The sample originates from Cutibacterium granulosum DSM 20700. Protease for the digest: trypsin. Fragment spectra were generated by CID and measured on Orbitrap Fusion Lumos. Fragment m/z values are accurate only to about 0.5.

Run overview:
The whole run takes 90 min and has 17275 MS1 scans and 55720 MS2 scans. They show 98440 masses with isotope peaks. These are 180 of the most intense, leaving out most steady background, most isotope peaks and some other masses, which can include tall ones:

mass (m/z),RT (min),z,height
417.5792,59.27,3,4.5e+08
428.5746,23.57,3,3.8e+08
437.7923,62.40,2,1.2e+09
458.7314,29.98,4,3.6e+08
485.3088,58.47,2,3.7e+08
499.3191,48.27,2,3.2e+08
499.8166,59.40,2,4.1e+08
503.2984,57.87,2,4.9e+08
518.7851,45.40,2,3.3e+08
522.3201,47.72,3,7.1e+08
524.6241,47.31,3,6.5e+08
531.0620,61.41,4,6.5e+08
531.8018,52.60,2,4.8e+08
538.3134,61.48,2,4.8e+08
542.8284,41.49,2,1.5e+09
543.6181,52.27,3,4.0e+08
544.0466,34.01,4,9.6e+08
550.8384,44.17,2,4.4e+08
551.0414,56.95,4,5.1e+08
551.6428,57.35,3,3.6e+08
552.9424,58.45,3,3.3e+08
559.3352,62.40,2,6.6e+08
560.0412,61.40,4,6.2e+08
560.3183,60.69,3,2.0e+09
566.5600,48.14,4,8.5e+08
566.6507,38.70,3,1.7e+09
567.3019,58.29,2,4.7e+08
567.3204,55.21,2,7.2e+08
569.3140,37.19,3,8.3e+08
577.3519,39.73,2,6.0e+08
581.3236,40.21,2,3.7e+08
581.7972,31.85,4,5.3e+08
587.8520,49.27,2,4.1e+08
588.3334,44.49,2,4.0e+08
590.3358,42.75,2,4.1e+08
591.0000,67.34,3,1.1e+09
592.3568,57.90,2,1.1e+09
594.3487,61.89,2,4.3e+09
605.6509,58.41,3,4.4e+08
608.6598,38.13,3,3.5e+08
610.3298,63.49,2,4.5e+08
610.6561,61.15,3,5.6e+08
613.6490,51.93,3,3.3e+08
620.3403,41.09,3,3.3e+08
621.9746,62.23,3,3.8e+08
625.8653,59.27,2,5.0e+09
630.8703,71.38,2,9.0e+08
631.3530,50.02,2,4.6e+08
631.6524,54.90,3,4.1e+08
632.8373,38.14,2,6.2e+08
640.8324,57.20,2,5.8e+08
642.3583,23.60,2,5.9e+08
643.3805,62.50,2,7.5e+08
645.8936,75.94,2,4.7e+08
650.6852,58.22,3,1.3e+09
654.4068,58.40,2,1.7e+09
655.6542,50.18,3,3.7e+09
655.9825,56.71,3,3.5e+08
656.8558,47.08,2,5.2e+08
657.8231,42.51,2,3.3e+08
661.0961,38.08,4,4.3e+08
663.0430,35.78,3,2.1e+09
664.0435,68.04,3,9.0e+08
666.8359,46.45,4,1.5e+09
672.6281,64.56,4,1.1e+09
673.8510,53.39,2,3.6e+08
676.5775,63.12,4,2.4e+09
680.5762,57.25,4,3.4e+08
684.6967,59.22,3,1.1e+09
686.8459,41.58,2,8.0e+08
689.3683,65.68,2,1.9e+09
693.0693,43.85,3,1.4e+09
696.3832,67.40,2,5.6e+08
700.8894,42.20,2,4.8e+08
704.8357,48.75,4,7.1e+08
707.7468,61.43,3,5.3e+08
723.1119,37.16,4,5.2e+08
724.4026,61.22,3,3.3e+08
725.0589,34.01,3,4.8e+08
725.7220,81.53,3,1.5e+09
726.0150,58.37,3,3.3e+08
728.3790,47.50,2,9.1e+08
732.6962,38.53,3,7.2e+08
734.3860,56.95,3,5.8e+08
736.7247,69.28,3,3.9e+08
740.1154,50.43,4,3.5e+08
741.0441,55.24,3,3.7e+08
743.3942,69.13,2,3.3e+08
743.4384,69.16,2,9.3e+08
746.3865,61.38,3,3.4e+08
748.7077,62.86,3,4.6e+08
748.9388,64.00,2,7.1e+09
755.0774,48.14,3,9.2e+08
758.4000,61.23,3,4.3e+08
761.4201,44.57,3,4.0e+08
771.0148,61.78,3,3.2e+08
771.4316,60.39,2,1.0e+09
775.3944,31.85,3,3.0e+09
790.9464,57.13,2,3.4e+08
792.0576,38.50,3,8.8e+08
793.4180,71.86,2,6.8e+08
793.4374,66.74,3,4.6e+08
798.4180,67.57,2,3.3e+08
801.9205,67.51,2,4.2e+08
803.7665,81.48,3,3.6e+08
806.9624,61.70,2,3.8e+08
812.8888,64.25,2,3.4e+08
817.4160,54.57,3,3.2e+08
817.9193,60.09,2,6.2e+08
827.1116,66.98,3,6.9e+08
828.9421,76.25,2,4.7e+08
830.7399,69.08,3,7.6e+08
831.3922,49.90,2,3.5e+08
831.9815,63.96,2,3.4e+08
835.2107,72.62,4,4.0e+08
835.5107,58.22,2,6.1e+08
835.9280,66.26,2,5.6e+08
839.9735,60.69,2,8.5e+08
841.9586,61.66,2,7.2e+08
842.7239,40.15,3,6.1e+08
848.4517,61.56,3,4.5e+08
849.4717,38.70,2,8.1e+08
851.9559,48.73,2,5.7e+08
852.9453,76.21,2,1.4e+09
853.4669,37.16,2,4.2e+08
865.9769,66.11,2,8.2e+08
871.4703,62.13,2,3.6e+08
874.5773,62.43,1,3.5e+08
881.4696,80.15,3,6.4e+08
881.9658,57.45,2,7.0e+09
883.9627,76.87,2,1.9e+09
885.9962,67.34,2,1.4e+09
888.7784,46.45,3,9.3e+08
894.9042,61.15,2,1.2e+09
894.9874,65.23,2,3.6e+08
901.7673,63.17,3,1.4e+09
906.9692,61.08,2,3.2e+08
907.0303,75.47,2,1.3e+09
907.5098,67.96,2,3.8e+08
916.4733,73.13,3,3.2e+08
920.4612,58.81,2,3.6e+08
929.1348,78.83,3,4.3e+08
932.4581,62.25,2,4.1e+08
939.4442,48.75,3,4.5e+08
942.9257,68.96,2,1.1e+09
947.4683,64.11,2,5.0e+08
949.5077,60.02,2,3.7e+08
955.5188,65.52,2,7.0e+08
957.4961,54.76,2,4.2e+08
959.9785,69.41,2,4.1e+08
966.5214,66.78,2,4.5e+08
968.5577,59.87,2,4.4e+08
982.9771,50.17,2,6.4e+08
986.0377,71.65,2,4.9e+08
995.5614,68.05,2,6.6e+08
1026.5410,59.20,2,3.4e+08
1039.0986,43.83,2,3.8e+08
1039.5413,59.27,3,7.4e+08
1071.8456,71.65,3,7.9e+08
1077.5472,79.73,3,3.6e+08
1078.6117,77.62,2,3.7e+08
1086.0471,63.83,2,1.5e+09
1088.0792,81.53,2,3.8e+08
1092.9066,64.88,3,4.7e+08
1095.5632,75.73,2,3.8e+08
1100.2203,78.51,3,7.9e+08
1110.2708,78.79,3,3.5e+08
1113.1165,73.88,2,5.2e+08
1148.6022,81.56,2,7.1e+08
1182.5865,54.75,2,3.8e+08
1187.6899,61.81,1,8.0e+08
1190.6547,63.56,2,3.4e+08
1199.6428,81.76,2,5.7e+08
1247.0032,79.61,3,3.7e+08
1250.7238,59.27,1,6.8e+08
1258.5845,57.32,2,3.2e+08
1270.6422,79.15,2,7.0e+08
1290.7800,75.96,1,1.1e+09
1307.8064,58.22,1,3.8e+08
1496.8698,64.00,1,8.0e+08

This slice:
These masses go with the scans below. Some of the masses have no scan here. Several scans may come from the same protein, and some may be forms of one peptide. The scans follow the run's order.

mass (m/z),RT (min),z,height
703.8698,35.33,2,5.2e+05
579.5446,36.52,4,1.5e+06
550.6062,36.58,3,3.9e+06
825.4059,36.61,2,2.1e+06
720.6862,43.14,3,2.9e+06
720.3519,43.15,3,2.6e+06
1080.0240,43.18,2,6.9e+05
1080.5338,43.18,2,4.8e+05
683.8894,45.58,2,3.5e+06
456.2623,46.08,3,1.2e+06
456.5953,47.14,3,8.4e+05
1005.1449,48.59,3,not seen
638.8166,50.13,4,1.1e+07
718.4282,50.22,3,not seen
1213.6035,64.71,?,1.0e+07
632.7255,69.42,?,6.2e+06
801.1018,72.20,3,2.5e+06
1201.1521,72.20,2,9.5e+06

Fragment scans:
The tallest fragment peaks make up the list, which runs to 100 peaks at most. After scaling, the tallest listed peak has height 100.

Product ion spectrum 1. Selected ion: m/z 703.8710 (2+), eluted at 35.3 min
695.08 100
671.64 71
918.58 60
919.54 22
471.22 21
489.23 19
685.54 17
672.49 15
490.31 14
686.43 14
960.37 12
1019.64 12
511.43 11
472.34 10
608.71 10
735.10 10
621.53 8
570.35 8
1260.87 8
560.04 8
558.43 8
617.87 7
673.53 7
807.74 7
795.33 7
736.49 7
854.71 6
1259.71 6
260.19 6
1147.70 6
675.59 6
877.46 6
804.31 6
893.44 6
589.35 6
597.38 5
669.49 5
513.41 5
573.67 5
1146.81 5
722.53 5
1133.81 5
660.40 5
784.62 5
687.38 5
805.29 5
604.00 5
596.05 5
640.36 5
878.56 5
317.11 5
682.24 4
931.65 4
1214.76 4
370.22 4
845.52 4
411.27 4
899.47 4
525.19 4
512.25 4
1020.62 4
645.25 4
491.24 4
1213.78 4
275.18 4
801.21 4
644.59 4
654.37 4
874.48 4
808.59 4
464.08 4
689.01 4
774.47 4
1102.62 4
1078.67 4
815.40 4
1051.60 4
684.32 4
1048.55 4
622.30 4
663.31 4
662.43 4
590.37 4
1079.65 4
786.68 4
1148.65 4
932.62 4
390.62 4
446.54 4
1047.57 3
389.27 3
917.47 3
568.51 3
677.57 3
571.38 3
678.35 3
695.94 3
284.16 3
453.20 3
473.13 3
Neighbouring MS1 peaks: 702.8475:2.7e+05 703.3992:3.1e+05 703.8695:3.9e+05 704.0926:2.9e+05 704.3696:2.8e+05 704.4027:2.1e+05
Annotation: [(695.08, "prec-H2O++"), (918.58, "y8"), (919.54, "y8 isotope"), (471.22, "b5-H2O"), (489.23, "b5"), (1019.64, "y9"), (589.35, "y5"), (370.22, "b4-H2O"), (899.47, "b9-H2O"), (1020.62, "y9 isotope"), (1102.62, "b11-NH3"), (389.27, "y3"), (917.47, "b9")]
Candidate: TATNTPTMVTTLR (0.99)
From: Periplasmic binding protein/LacI sugar binding domain-containing protein (H641_09753, U1F7Q0)

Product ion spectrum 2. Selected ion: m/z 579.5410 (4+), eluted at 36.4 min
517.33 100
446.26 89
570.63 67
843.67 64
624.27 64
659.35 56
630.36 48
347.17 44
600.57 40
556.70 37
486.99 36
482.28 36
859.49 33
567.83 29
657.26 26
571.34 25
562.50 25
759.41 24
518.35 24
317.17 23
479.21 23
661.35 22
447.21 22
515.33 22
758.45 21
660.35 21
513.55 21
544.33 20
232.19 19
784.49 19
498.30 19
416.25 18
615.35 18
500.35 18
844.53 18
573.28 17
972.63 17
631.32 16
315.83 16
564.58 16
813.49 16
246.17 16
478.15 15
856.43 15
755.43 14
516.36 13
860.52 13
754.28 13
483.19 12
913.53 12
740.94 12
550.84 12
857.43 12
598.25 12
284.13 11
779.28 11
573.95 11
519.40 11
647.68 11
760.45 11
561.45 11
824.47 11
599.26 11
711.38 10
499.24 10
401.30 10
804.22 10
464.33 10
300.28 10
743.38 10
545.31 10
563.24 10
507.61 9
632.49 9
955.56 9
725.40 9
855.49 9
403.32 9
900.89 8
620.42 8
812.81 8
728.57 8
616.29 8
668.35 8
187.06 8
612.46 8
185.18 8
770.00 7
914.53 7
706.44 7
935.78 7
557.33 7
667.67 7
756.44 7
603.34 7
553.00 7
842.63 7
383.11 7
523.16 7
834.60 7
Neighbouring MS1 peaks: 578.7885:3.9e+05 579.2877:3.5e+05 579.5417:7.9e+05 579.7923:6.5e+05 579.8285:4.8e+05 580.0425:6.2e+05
Annotation: [(517.33, "y5"), (446.26, "y4"), (843.67, "b16++"), (624.27, "b18+++"), (630.36, "y6"), (347.17, "y3"), (600.57, "b17+++"), (759.41, "y7"), (518.35, "y5 isotope"), (447.21, "y4 isotope"), (232.19, "y2"), (631.32, "y6 isotope"), (755.43, "b7"), (760.45, "y7 isotope"), (824.47, "y16++"), (620.42, "b12++"), (728.57, "b14++"), (668.35, "b6"), (770.00, "b15-H2O++"), (756.44, "b7 isotope"), (834.60, "b16-H2O++")]
Candidate: RFAVHGSGLQDADTTEIAVDGR (0.99)
From: Periplasmic binding protein/LacI sugar binding domain-containing protein (H641_09753, U1F7Q0)

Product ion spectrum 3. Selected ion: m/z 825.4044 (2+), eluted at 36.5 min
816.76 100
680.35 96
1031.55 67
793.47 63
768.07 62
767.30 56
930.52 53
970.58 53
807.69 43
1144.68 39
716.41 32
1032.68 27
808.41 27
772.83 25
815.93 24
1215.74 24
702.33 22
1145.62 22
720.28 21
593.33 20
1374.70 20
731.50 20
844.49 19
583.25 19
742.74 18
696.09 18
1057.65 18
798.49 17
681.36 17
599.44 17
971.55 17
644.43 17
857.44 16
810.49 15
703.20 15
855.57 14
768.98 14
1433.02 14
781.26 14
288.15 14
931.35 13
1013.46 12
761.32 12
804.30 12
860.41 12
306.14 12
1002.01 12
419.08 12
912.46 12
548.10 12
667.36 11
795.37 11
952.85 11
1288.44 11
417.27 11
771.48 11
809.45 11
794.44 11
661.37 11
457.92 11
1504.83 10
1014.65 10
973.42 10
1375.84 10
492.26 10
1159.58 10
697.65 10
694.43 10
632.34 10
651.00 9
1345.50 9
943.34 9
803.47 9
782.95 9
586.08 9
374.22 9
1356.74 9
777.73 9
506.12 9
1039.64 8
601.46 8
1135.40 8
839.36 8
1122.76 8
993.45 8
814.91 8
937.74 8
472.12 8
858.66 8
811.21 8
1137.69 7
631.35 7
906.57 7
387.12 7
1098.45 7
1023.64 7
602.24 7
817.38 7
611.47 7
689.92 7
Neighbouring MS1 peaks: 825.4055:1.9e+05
Annotation: [(816.76, "prec-H2O++"), (680.35, "y6"), (1031.55, "y9"), (793.47, "y7"), (930.52, "y8"), (970.58, "b9"), (1144.68, "y10"), (716.41, "y13++"), (1032.68, "y9 isotope"), (1215.74, "y11"), (702.33, "b7-H2O"), (1145.62, "y10 isotope"), (593.33, "y5"), (1374.70, "b13"), (1057.65, "b10"), (681.36, "y6 isotope"), (971.55, "b9 isotope"), (857.44, "b8"), (288.15, "b3-H2O"), (931.35, "y8 isotope"), (306.14, "b3"), (912.46, "y8-H2O"), (417.27, "b4-H2O"), (794.44, "y7 isotope"), (1375.84, "b13 isotope"), (492.26, "y4"), (1356.74, "b13-H2O"), (1039.64, "b10-H2O"), (387.12, "y3-H2O")]
Candidate: AFSEALTHLSTSEEK (0.99)
From: Periplasmic binding protein/LacI sugar binding domain-containing protein (H641_09753, U1F7Q0)

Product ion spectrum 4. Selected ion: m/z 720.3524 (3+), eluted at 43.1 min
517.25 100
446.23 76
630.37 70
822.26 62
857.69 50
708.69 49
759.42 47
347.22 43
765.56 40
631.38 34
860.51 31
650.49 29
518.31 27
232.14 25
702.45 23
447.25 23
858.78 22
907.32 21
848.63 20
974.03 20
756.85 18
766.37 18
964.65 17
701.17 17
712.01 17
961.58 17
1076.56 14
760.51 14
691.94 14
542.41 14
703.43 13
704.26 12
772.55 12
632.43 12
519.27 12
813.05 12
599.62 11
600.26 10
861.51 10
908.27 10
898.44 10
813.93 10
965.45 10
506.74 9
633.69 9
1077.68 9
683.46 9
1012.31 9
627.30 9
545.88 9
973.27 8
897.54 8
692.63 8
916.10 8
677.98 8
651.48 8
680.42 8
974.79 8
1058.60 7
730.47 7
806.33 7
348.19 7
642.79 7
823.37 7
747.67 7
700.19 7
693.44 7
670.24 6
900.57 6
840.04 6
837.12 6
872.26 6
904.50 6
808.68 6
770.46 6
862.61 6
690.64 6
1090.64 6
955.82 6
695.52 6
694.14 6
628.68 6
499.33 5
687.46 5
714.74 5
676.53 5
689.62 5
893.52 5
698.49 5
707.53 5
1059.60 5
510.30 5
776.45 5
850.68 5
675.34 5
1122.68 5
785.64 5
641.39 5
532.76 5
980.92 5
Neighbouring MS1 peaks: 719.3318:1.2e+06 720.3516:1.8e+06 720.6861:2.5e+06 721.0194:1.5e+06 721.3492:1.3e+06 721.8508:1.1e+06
Against scan 2, this peptide measures about 156.10 Da lighter. Shared peaks include scan 2's y2, y3, y4, y5, y6 and y7. Shifted by that mass, divided by the ion's charge: that scan's b12++ to 542.41 (b11++ here), b14++ to 650.49 (b13++ here), b16++ to 765.56 (b15++ here).
Annotation: [(517.25, "y5"), (446.23, "y4"), (630.37, "y6"), (822.26, "b16++"), (857.69, "b17++"), (759.42, "y7"), (347.22, "y3"), (765.56, "b15++"), (631.38, "y6 isotope"), (860.51, "y8"), (650.49, "b13++"), (518.31, "y5 isotope"), (232.14, "y2"), (447.25, "y4 isotope"), (848.63, "b17-H2O++"), (964.65, "b19++"), (701.17, "b14++"), (961.58, "y9"), (1076.56, "y10"), (760.51, "y7 isotope"), (691.94, "b14-H2O++"), (542.41, "b11++"), (813.05, "b16-H2O++"), (600.26, "b12++"), (861.51, "y8 isotope"), (506.74, "b10++"), (1077.68, "y10 isotope"), (897.54, "b9"), (499.33, "y5-H2O")]
Candidate: FAVHGSGLQDADTTEIAVDGR (0.99)
From: Periplasmic binding protein/LacI sugar binding domain-containing protein (H641_09753, U1F7Q0)

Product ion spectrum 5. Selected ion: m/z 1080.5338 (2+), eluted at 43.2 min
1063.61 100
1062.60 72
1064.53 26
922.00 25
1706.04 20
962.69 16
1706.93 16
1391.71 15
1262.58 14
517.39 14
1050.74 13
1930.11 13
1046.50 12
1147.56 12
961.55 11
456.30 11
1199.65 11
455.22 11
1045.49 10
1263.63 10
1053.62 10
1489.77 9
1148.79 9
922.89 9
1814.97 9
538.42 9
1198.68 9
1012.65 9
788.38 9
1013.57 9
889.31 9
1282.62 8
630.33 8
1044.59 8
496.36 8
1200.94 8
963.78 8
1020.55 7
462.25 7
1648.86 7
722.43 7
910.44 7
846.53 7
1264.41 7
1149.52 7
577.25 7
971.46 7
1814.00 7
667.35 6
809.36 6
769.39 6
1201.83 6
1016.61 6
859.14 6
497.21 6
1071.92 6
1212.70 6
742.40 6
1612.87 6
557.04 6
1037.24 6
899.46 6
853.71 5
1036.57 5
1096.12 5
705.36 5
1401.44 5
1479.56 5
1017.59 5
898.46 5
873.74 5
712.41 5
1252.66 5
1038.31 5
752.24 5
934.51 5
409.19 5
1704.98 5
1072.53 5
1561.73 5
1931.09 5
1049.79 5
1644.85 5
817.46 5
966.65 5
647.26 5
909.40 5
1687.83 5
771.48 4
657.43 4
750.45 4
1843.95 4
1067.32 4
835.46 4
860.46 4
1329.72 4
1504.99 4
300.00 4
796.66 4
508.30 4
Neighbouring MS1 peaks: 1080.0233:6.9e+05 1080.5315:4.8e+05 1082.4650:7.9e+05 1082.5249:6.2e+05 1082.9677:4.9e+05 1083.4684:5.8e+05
Compared with scan 4, this peptide measures about 1.02 Da heavier. Shared peaks include scan 4's y5, y6, y8 and y9.
Annotation: [(922.00, "y18++"), (1706.04, "y17"), (962.69, "y19-H2O++"), (1706.93, "y17 isotope"), (1391.71, "y13"), (1262.58, "y12"), (517.39, "y5"), (1147.56, "y11"), (961.55, "y9"), (1199.65, "b12"), (455.22, "b4"), (1263.63, "y12 isotope"), (1282.62, "b13-H2O"), (630.33, "y6"), (1648.86, "y16"), (1814.00, "b18"), (769.39, "b8"), (742.40, "y7-NH3"), (898.46, "b9"), (1561.73, "y15"), (1687.83, "y17-H2O"), (860.46, "y8")]
Candidate: FAVHGSGLQ[+0.9840]DADTTEIAVDGR (0.90)
From: Periplasmic binding protein/LacI sugar binding domain-containing protein (H641_09753, U1F7Q0)

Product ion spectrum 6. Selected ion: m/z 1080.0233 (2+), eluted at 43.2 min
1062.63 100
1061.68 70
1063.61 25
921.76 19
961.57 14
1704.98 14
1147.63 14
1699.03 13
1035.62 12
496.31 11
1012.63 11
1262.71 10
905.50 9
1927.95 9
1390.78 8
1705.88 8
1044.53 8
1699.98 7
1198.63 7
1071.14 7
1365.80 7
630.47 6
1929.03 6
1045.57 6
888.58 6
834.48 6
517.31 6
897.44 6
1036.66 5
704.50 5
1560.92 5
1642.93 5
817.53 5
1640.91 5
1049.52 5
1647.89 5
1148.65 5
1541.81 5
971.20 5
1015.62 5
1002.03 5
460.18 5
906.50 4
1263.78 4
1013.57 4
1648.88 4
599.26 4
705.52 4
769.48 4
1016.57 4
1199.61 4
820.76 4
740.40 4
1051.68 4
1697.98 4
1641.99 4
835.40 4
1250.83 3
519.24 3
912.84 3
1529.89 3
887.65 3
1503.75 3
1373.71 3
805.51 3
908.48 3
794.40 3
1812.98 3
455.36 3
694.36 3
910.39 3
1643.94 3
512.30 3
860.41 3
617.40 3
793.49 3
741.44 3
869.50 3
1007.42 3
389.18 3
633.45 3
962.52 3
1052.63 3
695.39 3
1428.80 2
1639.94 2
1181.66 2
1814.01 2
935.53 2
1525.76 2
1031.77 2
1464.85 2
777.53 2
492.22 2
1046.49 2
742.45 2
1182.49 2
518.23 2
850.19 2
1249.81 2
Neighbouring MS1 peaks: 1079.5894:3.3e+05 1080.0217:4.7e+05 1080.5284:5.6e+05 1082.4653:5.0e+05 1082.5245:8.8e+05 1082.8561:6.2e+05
Same neutral mass as scan 4, in a different charge state and at about the same time. Recurring here: scan 4's y5, y6 and y9.
Annotation: [(921.76, "y18++"), (961.57, "y9"), (1704.98, "y17"), (1147.63, "y11"), (1012.63, "b10"), (1262.71, "y12"), (1927.95, "b19"), (1390.78, "y13"), (1705.88, "y17 isotope"), (1198.63, "b12"), (1071.14, "prec-H2O++"), (630.47, "y6"), (1929.03, "b19 isotope"), (517.31, "y5"), (1560.92, "y15"), (1642.93, "b16"), (1647.89, "y16"), (1148.65, "y11 isotope"), (1263.78, "y12 isotope"), (1013.57, "b10 isotope"), (1648.88, "y16 isotope"), (769.48, "b8"), (1199.61, "b12 isotope"), (1529.89, "b15"), (1503.75, "y14"), (1373.71, "y13-NH3"), (1812.98, "b18"), (455.36, "b4"), (1643.94, "b16 isotope"), (512.30, "b5"), (869.50, "a9"), (962.52, "y9 isotope"), (1181.66, "b12-NH3"), (1814.01, "b18 isotope"), (1182.49, "b12-NH3 isotope"), (518.23, "y5 isotope")]
Candidate: FAVHGSGLQDADTTEIAVDGR (0.99)
From: Periplasmic binding protein/LacI sugar binding domain-containing protein (H641_09753, U1F7Q0)

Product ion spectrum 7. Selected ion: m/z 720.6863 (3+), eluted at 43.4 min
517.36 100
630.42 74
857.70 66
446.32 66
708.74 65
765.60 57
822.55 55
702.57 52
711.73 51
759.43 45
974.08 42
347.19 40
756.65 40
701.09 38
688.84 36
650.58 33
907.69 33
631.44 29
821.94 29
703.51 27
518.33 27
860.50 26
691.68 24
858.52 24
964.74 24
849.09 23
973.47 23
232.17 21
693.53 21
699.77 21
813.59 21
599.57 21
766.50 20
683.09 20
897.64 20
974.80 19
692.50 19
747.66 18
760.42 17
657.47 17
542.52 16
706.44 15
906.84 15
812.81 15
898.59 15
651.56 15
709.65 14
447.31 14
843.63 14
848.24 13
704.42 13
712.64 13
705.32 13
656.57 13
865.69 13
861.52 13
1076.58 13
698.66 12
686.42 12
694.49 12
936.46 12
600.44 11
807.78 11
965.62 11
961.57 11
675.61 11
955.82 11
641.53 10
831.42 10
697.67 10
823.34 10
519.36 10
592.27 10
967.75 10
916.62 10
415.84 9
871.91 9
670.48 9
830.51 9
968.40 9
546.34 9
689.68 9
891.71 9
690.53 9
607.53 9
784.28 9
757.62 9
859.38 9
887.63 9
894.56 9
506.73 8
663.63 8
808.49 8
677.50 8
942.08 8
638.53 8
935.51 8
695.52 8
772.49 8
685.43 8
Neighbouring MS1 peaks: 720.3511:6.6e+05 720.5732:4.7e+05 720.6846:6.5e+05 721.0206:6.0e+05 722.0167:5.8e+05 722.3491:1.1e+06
Annotation: [(517.36, "y5"), (630.42, "y6"), (857.70, "b17++"), (446.32, "y4"), (765.60, "b15++"), (759.43, "y7"), (347.19, "y3"), (701.09, "b14++"), (650.58, "b13++"), (631.44, "y6 isotope"), (821.94, "b16++"), (518.33, "y5 isotope"), (860.50, "y8"), (964.74, "b19++"), (232.17, "y2"), (760.42, "y7 isotope"), (542.52, "b11++"), (447.31, "y4 isotope"), (861.52, "y8 isotope"), (1076.58, "y10"), (961.57, "y9")]
Candidate: FAVHGSGLQDADTTEIAVDGR selected as M+1 (0.99)
From: Periplasmic binding protein/LacI sugar binding domain-containing protein (H641_09753, U1F7Q0)

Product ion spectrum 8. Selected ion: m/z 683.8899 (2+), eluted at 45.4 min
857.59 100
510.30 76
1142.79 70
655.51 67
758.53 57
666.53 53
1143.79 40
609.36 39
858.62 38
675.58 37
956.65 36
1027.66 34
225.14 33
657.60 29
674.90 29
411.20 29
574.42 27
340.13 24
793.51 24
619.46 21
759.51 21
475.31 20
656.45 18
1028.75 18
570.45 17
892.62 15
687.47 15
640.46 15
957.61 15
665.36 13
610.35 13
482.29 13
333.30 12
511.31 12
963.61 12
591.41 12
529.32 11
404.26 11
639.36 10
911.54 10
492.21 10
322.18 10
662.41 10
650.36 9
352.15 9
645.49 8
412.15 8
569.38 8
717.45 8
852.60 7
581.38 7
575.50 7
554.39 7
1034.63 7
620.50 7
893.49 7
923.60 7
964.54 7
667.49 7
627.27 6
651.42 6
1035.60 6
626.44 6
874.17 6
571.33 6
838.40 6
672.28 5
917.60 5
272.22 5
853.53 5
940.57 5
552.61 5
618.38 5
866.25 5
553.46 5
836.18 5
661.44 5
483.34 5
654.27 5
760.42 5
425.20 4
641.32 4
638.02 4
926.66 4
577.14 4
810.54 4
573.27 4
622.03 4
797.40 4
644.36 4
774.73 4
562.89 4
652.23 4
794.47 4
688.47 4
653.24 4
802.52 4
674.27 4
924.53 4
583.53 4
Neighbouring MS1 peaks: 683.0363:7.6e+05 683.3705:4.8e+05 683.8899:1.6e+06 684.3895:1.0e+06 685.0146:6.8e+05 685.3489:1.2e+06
Annotation: [(857.59, "y9"), (510.30, "b5"), (1142.79, "y12"), (758.53, "y8"), (1143.79, "y12 isotope"), (609.36, "b6"), (858.62, "y9 isotope"), (956.65, "y10"), (1027.66, "y11"), (225.14, "b2"), (674.90, "prec-H2O++"), (411.20, "b4"), (574.42, "y6"), (340.13, "b3"), (793.51, "b8"), (759.51, "y8 isotope"), (475.31, "y5"), (1028.75, "y11 isotope"), (892.62, "b9"), (687.47, "y7"), (640.46, "y13++"), (957.61, "y10 isotope"), (610.35, "b6 isotope"), (482.29, "a5"), (333.30, "y3"), (511.31, "b5 isotope"), (963.61, "b10"), (591.41, "b6-H2O"), (404.26, "y4"), (492.21, "b5-H2O"), (322.18, "b3-H2O"), (662.41, "b7-H2O"), (412.15, "b4 isotope"), (581.38, "a6"), (575.50, "y6 isotope"), (1034.63, "b11"), (893.49, "b9 isotope"), (964.54, "b10 isotope"), (794.47, "b8 isotope"), (688.47, "y7 isotope")]
Candidate: SHDAVVALVAASVK (0.99)
From: Periplasmic binding protein/LacI sugar binding domain-containing protein (H641_09753, U1F7Q0)

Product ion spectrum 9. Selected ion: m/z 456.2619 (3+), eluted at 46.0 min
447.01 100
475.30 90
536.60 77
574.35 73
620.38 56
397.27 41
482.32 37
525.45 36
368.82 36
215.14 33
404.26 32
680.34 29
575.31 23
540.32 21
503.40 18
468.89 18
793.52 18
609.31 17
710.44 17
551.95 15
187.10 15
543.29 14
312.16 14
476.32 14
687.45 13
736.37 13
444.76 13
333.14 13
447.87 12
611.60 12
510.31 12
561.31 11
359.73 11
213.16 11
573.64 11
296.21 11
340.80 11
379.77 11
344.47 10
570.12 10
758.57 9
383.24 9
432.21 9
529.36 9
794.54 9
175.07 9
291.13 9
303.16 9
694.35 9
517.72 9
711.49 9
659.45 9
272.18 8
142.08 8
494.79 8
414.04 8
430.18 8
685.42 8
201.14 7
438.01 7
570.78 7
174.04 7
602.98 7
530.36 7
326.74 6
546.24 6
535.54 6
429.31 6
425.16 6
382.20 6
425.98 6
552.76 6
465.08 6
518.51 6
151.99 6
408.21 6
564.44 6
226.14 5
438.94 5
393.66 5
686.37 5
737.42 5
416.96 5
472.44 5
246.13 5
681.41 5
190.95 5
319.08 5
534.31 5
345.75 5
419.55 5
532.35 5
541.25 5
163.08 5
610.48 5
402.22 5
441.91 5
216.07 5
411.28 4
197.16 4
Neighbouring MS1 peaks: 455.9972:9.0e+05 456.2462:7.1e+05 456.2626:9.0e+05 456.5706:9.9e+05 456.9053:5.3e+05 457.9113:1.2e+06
Same neutral mass as scan 8, in a different charge state. Shared peaks include scan 8's b6, b8, y3, y4, y5, y6, y7 and y8.
Annotation: [(447.01, "b9++"), (475.30, "y5"), (574.35, "y6"), (397.27, "b8++"), (482.32, "b10++"), (404.26, "y4"), (680.34, "b7"), (575.31, "y6 isotope"), (793.52, "b8"), (609.31, "b6"), (312.16, "a3"), (476.32, "y5 isotope"), (687.45, "y7"), (333.14, "y3"), (510.31, "b5"), (561.31, "b12++"), (340.80, "b7++"), (379.77, "y8++"), (344.47, "y7++"), (758.57, "y8"), (794.54, "b8 isotope"), (517.72, "b11++"), (429.31, "y9++"), (246.13, "y2"), (681.41, "b7 isotope"), (610.48, "b6 isotope"), (411.28, "b4")]
Candidate: SHDAVVALVAASVK (0.99)
From: Periplasmic binding protein/LacI sugar binding domain-containing protein (H641_09753, U1F7Q0)

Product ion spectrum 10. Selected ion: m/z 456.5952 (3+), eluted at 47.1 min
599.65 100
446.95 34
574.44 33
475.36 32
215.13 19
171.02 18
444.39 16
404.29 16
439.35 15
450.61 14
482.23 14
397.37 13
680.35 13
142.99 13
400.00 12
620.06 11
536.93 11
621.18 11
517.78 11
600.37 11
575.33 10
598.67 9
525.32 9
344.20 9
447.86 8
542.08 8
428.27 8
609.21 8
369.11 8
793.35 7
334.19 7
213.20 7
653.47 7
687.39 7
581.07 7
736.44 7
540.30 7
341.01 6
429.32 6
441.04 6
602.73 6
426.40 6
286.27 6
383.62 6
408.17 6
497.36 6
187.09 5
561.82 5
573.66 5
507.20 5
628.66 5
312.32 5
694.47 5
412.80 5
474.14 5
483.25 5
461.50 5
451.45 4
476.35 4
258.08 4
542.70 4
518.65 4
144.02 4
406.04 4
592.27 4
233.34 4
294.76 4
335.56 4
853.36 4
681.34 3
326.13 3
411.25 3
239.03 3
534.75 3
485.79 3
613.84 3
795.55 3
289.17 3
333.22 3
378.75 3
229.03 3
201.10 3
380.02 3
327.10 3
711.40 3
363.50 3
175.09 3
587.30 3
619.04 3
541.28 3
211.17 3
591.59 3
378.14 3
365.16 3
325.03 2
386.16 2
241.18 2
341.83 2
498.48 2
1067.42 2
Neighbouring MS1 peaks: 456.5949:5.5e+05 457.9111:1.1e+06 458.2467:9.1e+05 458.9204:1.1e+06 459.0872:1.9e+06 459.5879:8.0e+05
Annotation: [(446.95, "b9++"), (574.44, "y6"), (475.36, "y5"), (171.02, "b3++"), (404.29, "y4"), (450.61, "prec-H2O+++"), (482.23, "b10++ or a5"), (397.37, "b8++"), (680.35, "b7"), (517.78, "b11++"), (575.33, "y6 isotope"), (344.20, "y7++"), (609.21, "b6"), (793.35, "b8"), (687.39, "y7"), (476.35, "y5 isotope"), (681.34, "b7 isotope"), (411.25, "b4"), (333.22, "y3")]
Candidate: SHDAVVALVAASVK selected as M+1 (0.99)
From: Periplasmic binding protein/LacI sugar binding domain-containing protein (H641_09753, U1F7Q0)

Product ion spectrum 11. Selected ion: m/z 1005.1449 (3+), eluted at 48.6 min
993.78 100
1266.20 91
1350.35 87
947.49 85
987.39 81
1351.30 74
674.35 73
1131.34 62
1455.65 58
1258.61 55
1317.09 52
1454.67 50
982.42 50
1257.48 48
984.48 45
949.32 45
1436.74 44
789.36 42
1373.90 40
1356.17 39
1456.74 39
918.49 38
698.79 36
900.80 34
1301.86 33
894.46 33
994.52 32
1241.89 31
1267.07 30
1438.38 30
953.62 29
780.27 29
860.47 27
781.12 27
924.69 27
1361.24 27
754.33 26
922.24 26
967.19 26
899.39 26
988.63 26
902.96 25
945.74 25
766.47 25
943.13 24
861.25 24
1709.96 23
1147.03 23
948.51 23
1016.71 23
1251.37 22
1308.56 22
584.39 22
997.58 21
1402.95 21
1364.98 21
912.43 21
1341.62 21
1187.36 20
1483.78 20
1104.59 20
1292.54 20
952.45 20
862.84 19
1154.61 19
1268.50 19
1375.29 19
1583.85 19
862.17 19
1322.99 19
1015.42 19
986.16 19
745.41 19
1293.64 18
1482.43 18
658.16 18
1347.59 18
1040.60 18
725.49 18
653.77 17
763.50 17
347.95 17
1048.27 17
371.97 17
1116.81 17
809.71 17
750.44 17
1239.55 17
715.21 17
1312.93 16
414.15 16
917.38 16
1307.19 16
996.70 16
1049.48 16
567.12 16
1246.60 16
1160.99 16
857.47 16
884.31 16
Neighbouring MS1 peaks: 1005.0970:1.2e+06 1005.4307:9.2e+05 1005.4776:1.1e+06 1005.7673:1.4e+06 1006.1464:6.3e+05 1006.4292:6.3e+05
Annotation: [(1350.35, "y26++"), (947.49, "y9"), (674.35, "y6"), (984.48, "b20++"), (949.32, "b19++"), (789.36, "y7"), (900.80, "y26+++"), (1301.86, "y25++"), (860.47, "y8"), (754.33, "b8 or y22+++"), (899.39, "b9-H2O"), (948.51, "y9 isotope"), (1251.37, "y24++"), (1187.36, "y23++"), (917.38, "b9")]
Candidate: DGAAPTQIYSVGMPSHGVQAVSADGNEQAR (0.90)
From: Periplasmic binding protein/LacI sugar binding domain-containing protein (H641_09753, U1F7Q0)

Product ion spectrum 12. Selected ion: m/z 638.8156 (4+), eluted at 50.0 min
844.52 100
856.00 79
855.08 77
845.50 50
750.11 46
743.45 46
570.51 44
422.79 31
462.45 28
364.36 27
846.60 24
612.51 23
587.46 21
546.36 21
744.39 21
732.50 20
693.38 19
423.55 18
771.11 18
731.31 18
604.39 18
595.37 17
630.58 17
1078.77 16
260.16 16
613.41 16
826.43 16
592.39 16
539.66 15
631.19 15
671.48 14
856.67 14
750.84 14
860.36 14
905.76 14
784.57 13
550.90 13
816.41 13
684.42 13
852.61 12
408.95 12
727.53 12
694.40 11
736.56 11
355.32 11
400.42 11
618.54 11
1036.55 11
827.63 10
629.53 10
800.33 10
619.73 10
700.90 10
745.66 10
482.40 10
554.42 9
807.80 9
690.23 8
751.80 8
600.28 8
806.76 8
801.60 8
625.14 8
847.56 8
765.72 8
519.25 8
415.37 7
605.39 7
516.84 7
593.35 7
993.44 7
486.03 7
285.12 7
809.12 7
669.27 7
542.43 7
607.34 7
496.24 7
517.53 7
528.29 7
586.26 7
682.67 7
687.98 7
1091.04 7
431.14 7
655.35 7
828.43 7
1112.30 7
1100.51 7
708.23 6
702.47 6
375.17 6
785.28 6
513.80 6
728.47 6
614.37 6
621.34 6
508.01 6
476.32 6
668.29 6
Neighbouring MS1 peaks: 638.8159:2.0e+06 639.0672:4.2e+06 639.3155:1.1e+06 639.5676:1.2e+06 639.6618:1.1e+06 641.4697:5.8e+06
Annotation: no assignments
Candidate: unassigned

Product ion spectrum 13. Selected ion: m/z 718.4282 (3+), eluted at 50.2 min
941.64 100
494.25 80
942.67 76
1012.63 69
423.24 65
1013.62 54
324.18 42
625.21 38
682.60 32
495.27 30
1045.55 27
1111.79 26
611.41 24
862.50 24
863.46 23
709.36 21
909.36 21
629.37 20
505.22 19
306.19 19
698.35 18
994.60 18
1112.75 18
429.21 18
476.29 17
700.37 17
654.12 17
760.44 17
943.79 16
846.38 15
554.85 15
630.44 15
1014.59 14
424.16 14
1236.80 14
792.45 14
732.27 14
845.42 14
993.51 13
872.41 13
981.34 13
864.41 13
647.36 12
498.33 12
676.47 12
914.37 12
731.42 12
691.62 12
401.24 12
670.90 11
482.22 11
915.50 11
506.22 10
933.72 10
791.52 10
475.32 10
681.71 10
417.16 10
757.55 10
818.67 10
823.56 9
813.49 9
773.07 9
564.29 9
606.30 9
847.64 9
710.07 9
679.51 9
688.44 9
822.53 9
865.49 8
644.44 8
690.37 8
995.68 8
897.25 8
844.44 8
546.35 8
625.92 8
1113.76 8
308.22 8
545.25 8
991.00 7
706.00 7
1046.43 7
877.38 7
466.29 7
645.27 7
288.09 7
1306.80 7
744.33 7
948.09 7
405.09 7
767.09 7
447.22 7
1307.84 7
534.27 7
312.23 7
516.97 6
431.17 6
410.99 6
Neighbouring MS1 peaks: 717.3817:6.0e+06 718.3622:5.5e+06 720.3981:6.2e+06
Annotation: no assignments
Candidate: no confident match

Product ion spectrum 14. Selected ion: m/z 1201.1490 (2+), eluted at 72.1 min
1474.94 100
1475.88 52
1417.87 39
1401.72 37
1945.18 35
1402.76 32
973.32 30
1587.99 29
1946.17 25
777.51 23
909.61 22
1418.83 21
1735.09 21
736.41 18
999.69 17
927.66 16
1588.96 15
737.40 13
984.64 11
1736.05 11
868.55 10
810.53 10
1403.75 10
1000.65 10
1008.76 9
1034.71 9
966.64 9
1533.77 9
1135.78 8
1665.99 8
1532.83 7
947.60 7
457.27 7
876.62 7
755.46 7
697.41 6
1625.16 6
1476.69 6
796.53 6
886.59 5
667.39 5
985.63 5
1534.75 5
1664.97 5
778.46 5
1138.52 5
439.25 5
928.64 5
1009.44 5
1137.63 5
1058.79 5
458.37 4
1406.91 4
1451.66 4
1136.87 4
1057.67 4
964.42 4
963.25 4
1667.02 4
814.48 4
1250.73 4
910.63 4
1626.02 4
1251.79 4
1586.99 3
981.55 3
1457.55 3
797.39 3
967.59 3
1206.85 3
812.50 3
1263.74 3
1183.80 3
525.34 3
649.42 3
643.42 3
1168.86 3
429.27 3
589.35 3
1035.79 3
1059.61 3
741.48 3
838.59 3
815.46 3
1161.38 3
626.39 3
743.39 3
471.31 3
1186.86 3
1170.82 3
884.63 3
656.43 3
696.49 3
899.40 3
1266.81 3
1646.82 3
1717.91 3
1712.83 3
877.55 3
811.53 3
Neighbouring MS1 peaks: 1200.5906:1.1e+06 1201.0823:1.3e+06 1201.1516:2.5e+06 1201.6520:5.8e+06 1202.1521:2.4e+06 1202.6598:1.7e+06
Annotation: [(1474.94, "y15"), (1475.88, "y15 isotope"), (1417.87, "y14"), (1945.18, "y19"), (973.32, "y19++"), (1587.99, "y16"), (1946.17, "y19 isotope"), (777.51, "y7"), (909.61, "b10-H2O"), (1418.83, "y14 isotope"), (1735.09, "y17"), (999.69, "y20-H2O++"), (927.66, "b10"), (1588.96, "y16 isotope"), (984.64, "b11"), (1736.05, "y17 isotope"), (1008.76, "y20++"), (1034.71, "y10"), (966.64, "b11-H2O"), (1135.78, "y11"), (947.60, "y9"), (457.27, "b6"), (876.62, "y8"), (796.53, "b9-H2O"), (667.39, "b8"), (985.63, "b11 isotope"), (778.46, "y7 isotope"), (439.25, "b6-H2O"), (928.64, "b10 isotope"), (1136.87, "y11 isotope"), (814.48, "b9"), (797.39, "b9-H2O isotope"), (967.59, "b11-H2O isotope"), (1206.85, "y12"), (649.42, "b8-H2O"), (429.27, "a6"), (589.35, "y5"), (1035.79, "y10 isotope"), (1266.81, "b14"), (1717.91, "y17-NH3"), (877.55, "y8 isotope")]
Candidate: AGGVTAPIFLGPNATSAVSTMALVR (0.99)
From: Periplasmic binding protein/LacI sugar binding domain-containing protein (H641_09753, U1F7Q0)

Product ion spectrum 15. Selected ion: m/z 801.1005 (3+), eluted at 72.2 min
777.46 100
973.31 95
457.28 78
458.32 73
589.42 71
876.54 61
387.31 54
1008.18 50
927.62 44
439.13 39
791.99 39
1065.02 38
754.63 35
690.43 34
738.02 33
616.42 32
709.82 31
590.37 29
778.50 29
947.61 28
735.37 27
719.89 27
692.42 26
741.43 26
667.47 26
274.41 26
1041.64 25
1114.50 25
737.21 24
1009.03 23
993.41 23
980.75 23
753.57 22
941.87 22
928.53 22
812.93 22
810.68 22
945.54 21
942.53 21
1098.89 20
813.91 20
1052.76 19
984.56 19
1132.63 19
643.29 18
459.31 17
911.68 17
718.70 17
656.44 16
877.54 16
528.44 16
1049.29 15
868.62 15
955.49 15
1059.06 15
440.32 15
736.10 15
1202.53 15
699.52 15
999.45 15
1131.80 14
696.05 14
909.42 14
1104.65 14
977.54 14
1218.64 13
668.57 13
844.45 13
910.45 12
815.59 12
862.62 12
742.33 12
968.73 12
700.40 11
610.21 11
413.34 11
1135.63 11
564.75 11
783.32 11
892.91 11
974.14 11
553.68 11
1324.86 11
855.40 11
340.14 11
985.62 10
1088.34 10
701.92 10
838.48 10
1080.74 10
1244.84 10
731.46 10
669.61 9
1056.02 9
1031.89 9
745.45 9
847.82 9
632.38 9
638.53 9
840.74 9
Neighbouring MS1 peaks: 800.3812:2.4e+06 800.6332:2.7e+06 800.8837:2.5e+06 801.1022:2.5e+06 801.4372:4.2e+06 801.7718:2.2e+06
The same neutral mass as scan 14, at another charge and at about the same time. Recurring here: that scan's b10, b11, y5, y7, y8, y9, y11 and y19++.
Annotation: [(777.46, "y7"), (973.31, "y19++"), (457.28, "b6"), (458.32, "y4"), (589.42, "y5"), (876.54, "y8"), (387.31, "y3"), (1008.18, "b22++"), (927.62, "b10"), (1065.02, "b23++"), (754.63, "b17-H2O++"), (690.43, "y6"), (738.02, "y15++"), (709.82, "y14++"), (590.37, "y5 isotope"), (778.50, "y7 isotope"), (947.61, "y9"), (667.47, "b8"), (928.53, "b10 isotope"), (812.93, "b18++"), (984.56, "b11"), (459.31, "y4 isotope"), (877.54, "y8 isotope"), (1059.06, "y21++"), (668.57, "b8 isotope"), (1135.63, "y11"), (985.62, "b11 isotope")]
Candidate: AGGVTAPIFLGPNATSAVSTMALVR (0.99)
From: Periplasmic binding protein/LacI sugar binding domain-containing protein (H641_09753, U1F7Q0)

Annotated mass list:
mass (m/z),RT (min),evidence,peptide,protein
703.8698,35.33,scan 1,TATNTPTMVTTLR,Periplasmic binding protein/LacI sugar binding domain-containing protein (U1F7Q0)
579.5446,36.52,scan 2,RFAVHGSGLQDADTTEIAVDGR,Periplasmic binding protein/LacI sugar binding domain-containing protein (U1F7Q0)
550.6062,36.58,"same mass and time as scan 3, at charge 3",AFSEALTHLSTSEEK,Periplasmic binding protein/LacI sugar binding domain-containing protein (U1F7Q0)
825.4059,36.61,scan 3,AFSEALTHLSTSEEK,Periplasmic binding protein/LacI sugar binding domain-containing protein (U1F7Q0)
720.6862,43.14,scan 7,FAVHGSGLQDADTTEIAVDGR selected as M+1,Periplasmic binding protein/LacI sugar binding domain-containing protein (U1F7Q0)
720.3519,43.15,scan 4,FAVHGSGLQDADTTEIAVDGR,Periplasmic binding protein/LacI sugar binding domain-containing protein (U1F7Q0)
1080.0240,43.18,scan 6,FAVHGSGLQDADTTEIAVDGR,Periplasmic binding protein/LacI sugar binding domain-containing protein (U1F7Q0)
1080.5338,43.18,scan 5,FAVHGSGLQ[+0.9840]DADTTEIAVDGR,Periplasmic binding protein/LacI sugar binding domain-containing protein (U1F7Q0)
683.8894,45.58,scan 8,SHDAVVALVAASVK,Periplasmic binding protein/LacI sugar binding domain-containing protein (U1F7Q0)
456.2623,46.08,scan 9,SHDAVVALVAASVK,Periplasmic binding protein/LacI sugar binding domain-containing protein (U1F7Q0)
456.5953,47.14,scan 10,SHDAVVALVAASVK selected as M+1,Periplasmic binding protein/LacI sugar binding domain-containing protein (U1F7Q0)
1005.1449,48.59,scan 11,DGAAPTQIYSVGMPSHGVQAVSADGNEQAR,Periplasmic binding protein/LacI sugar binding domain-containing protein (U1F7Q0)
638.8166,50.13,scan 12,no label,-
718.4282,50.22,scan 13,no label,-
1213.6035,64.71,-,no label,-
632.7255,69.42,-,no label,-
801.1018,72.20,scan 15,AGGVTAPIFLGPNATSAVSTMALVR,Periplasmic binding protein/LacI sugar binding domain-containing protein (U1F7Q0)
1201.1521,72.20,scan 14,AGGVTAPIFLGPNATSAVSTMALVR,Periplasmic binding protein/LacI sugar binding domain-containing protein (U1F7Q0)

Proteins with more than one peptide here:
- Scans 1, 2, 3, 4, 5, 6, 7, 8, 9, 10, 11, 14 and 15: 7 peptides of Periplasmic binding protein/LacI sugar binding domain-containing protein (H641_09753, U1F7Q0). These scans cover residues 199-220, 249-331 and 351-364 of its 424 residues.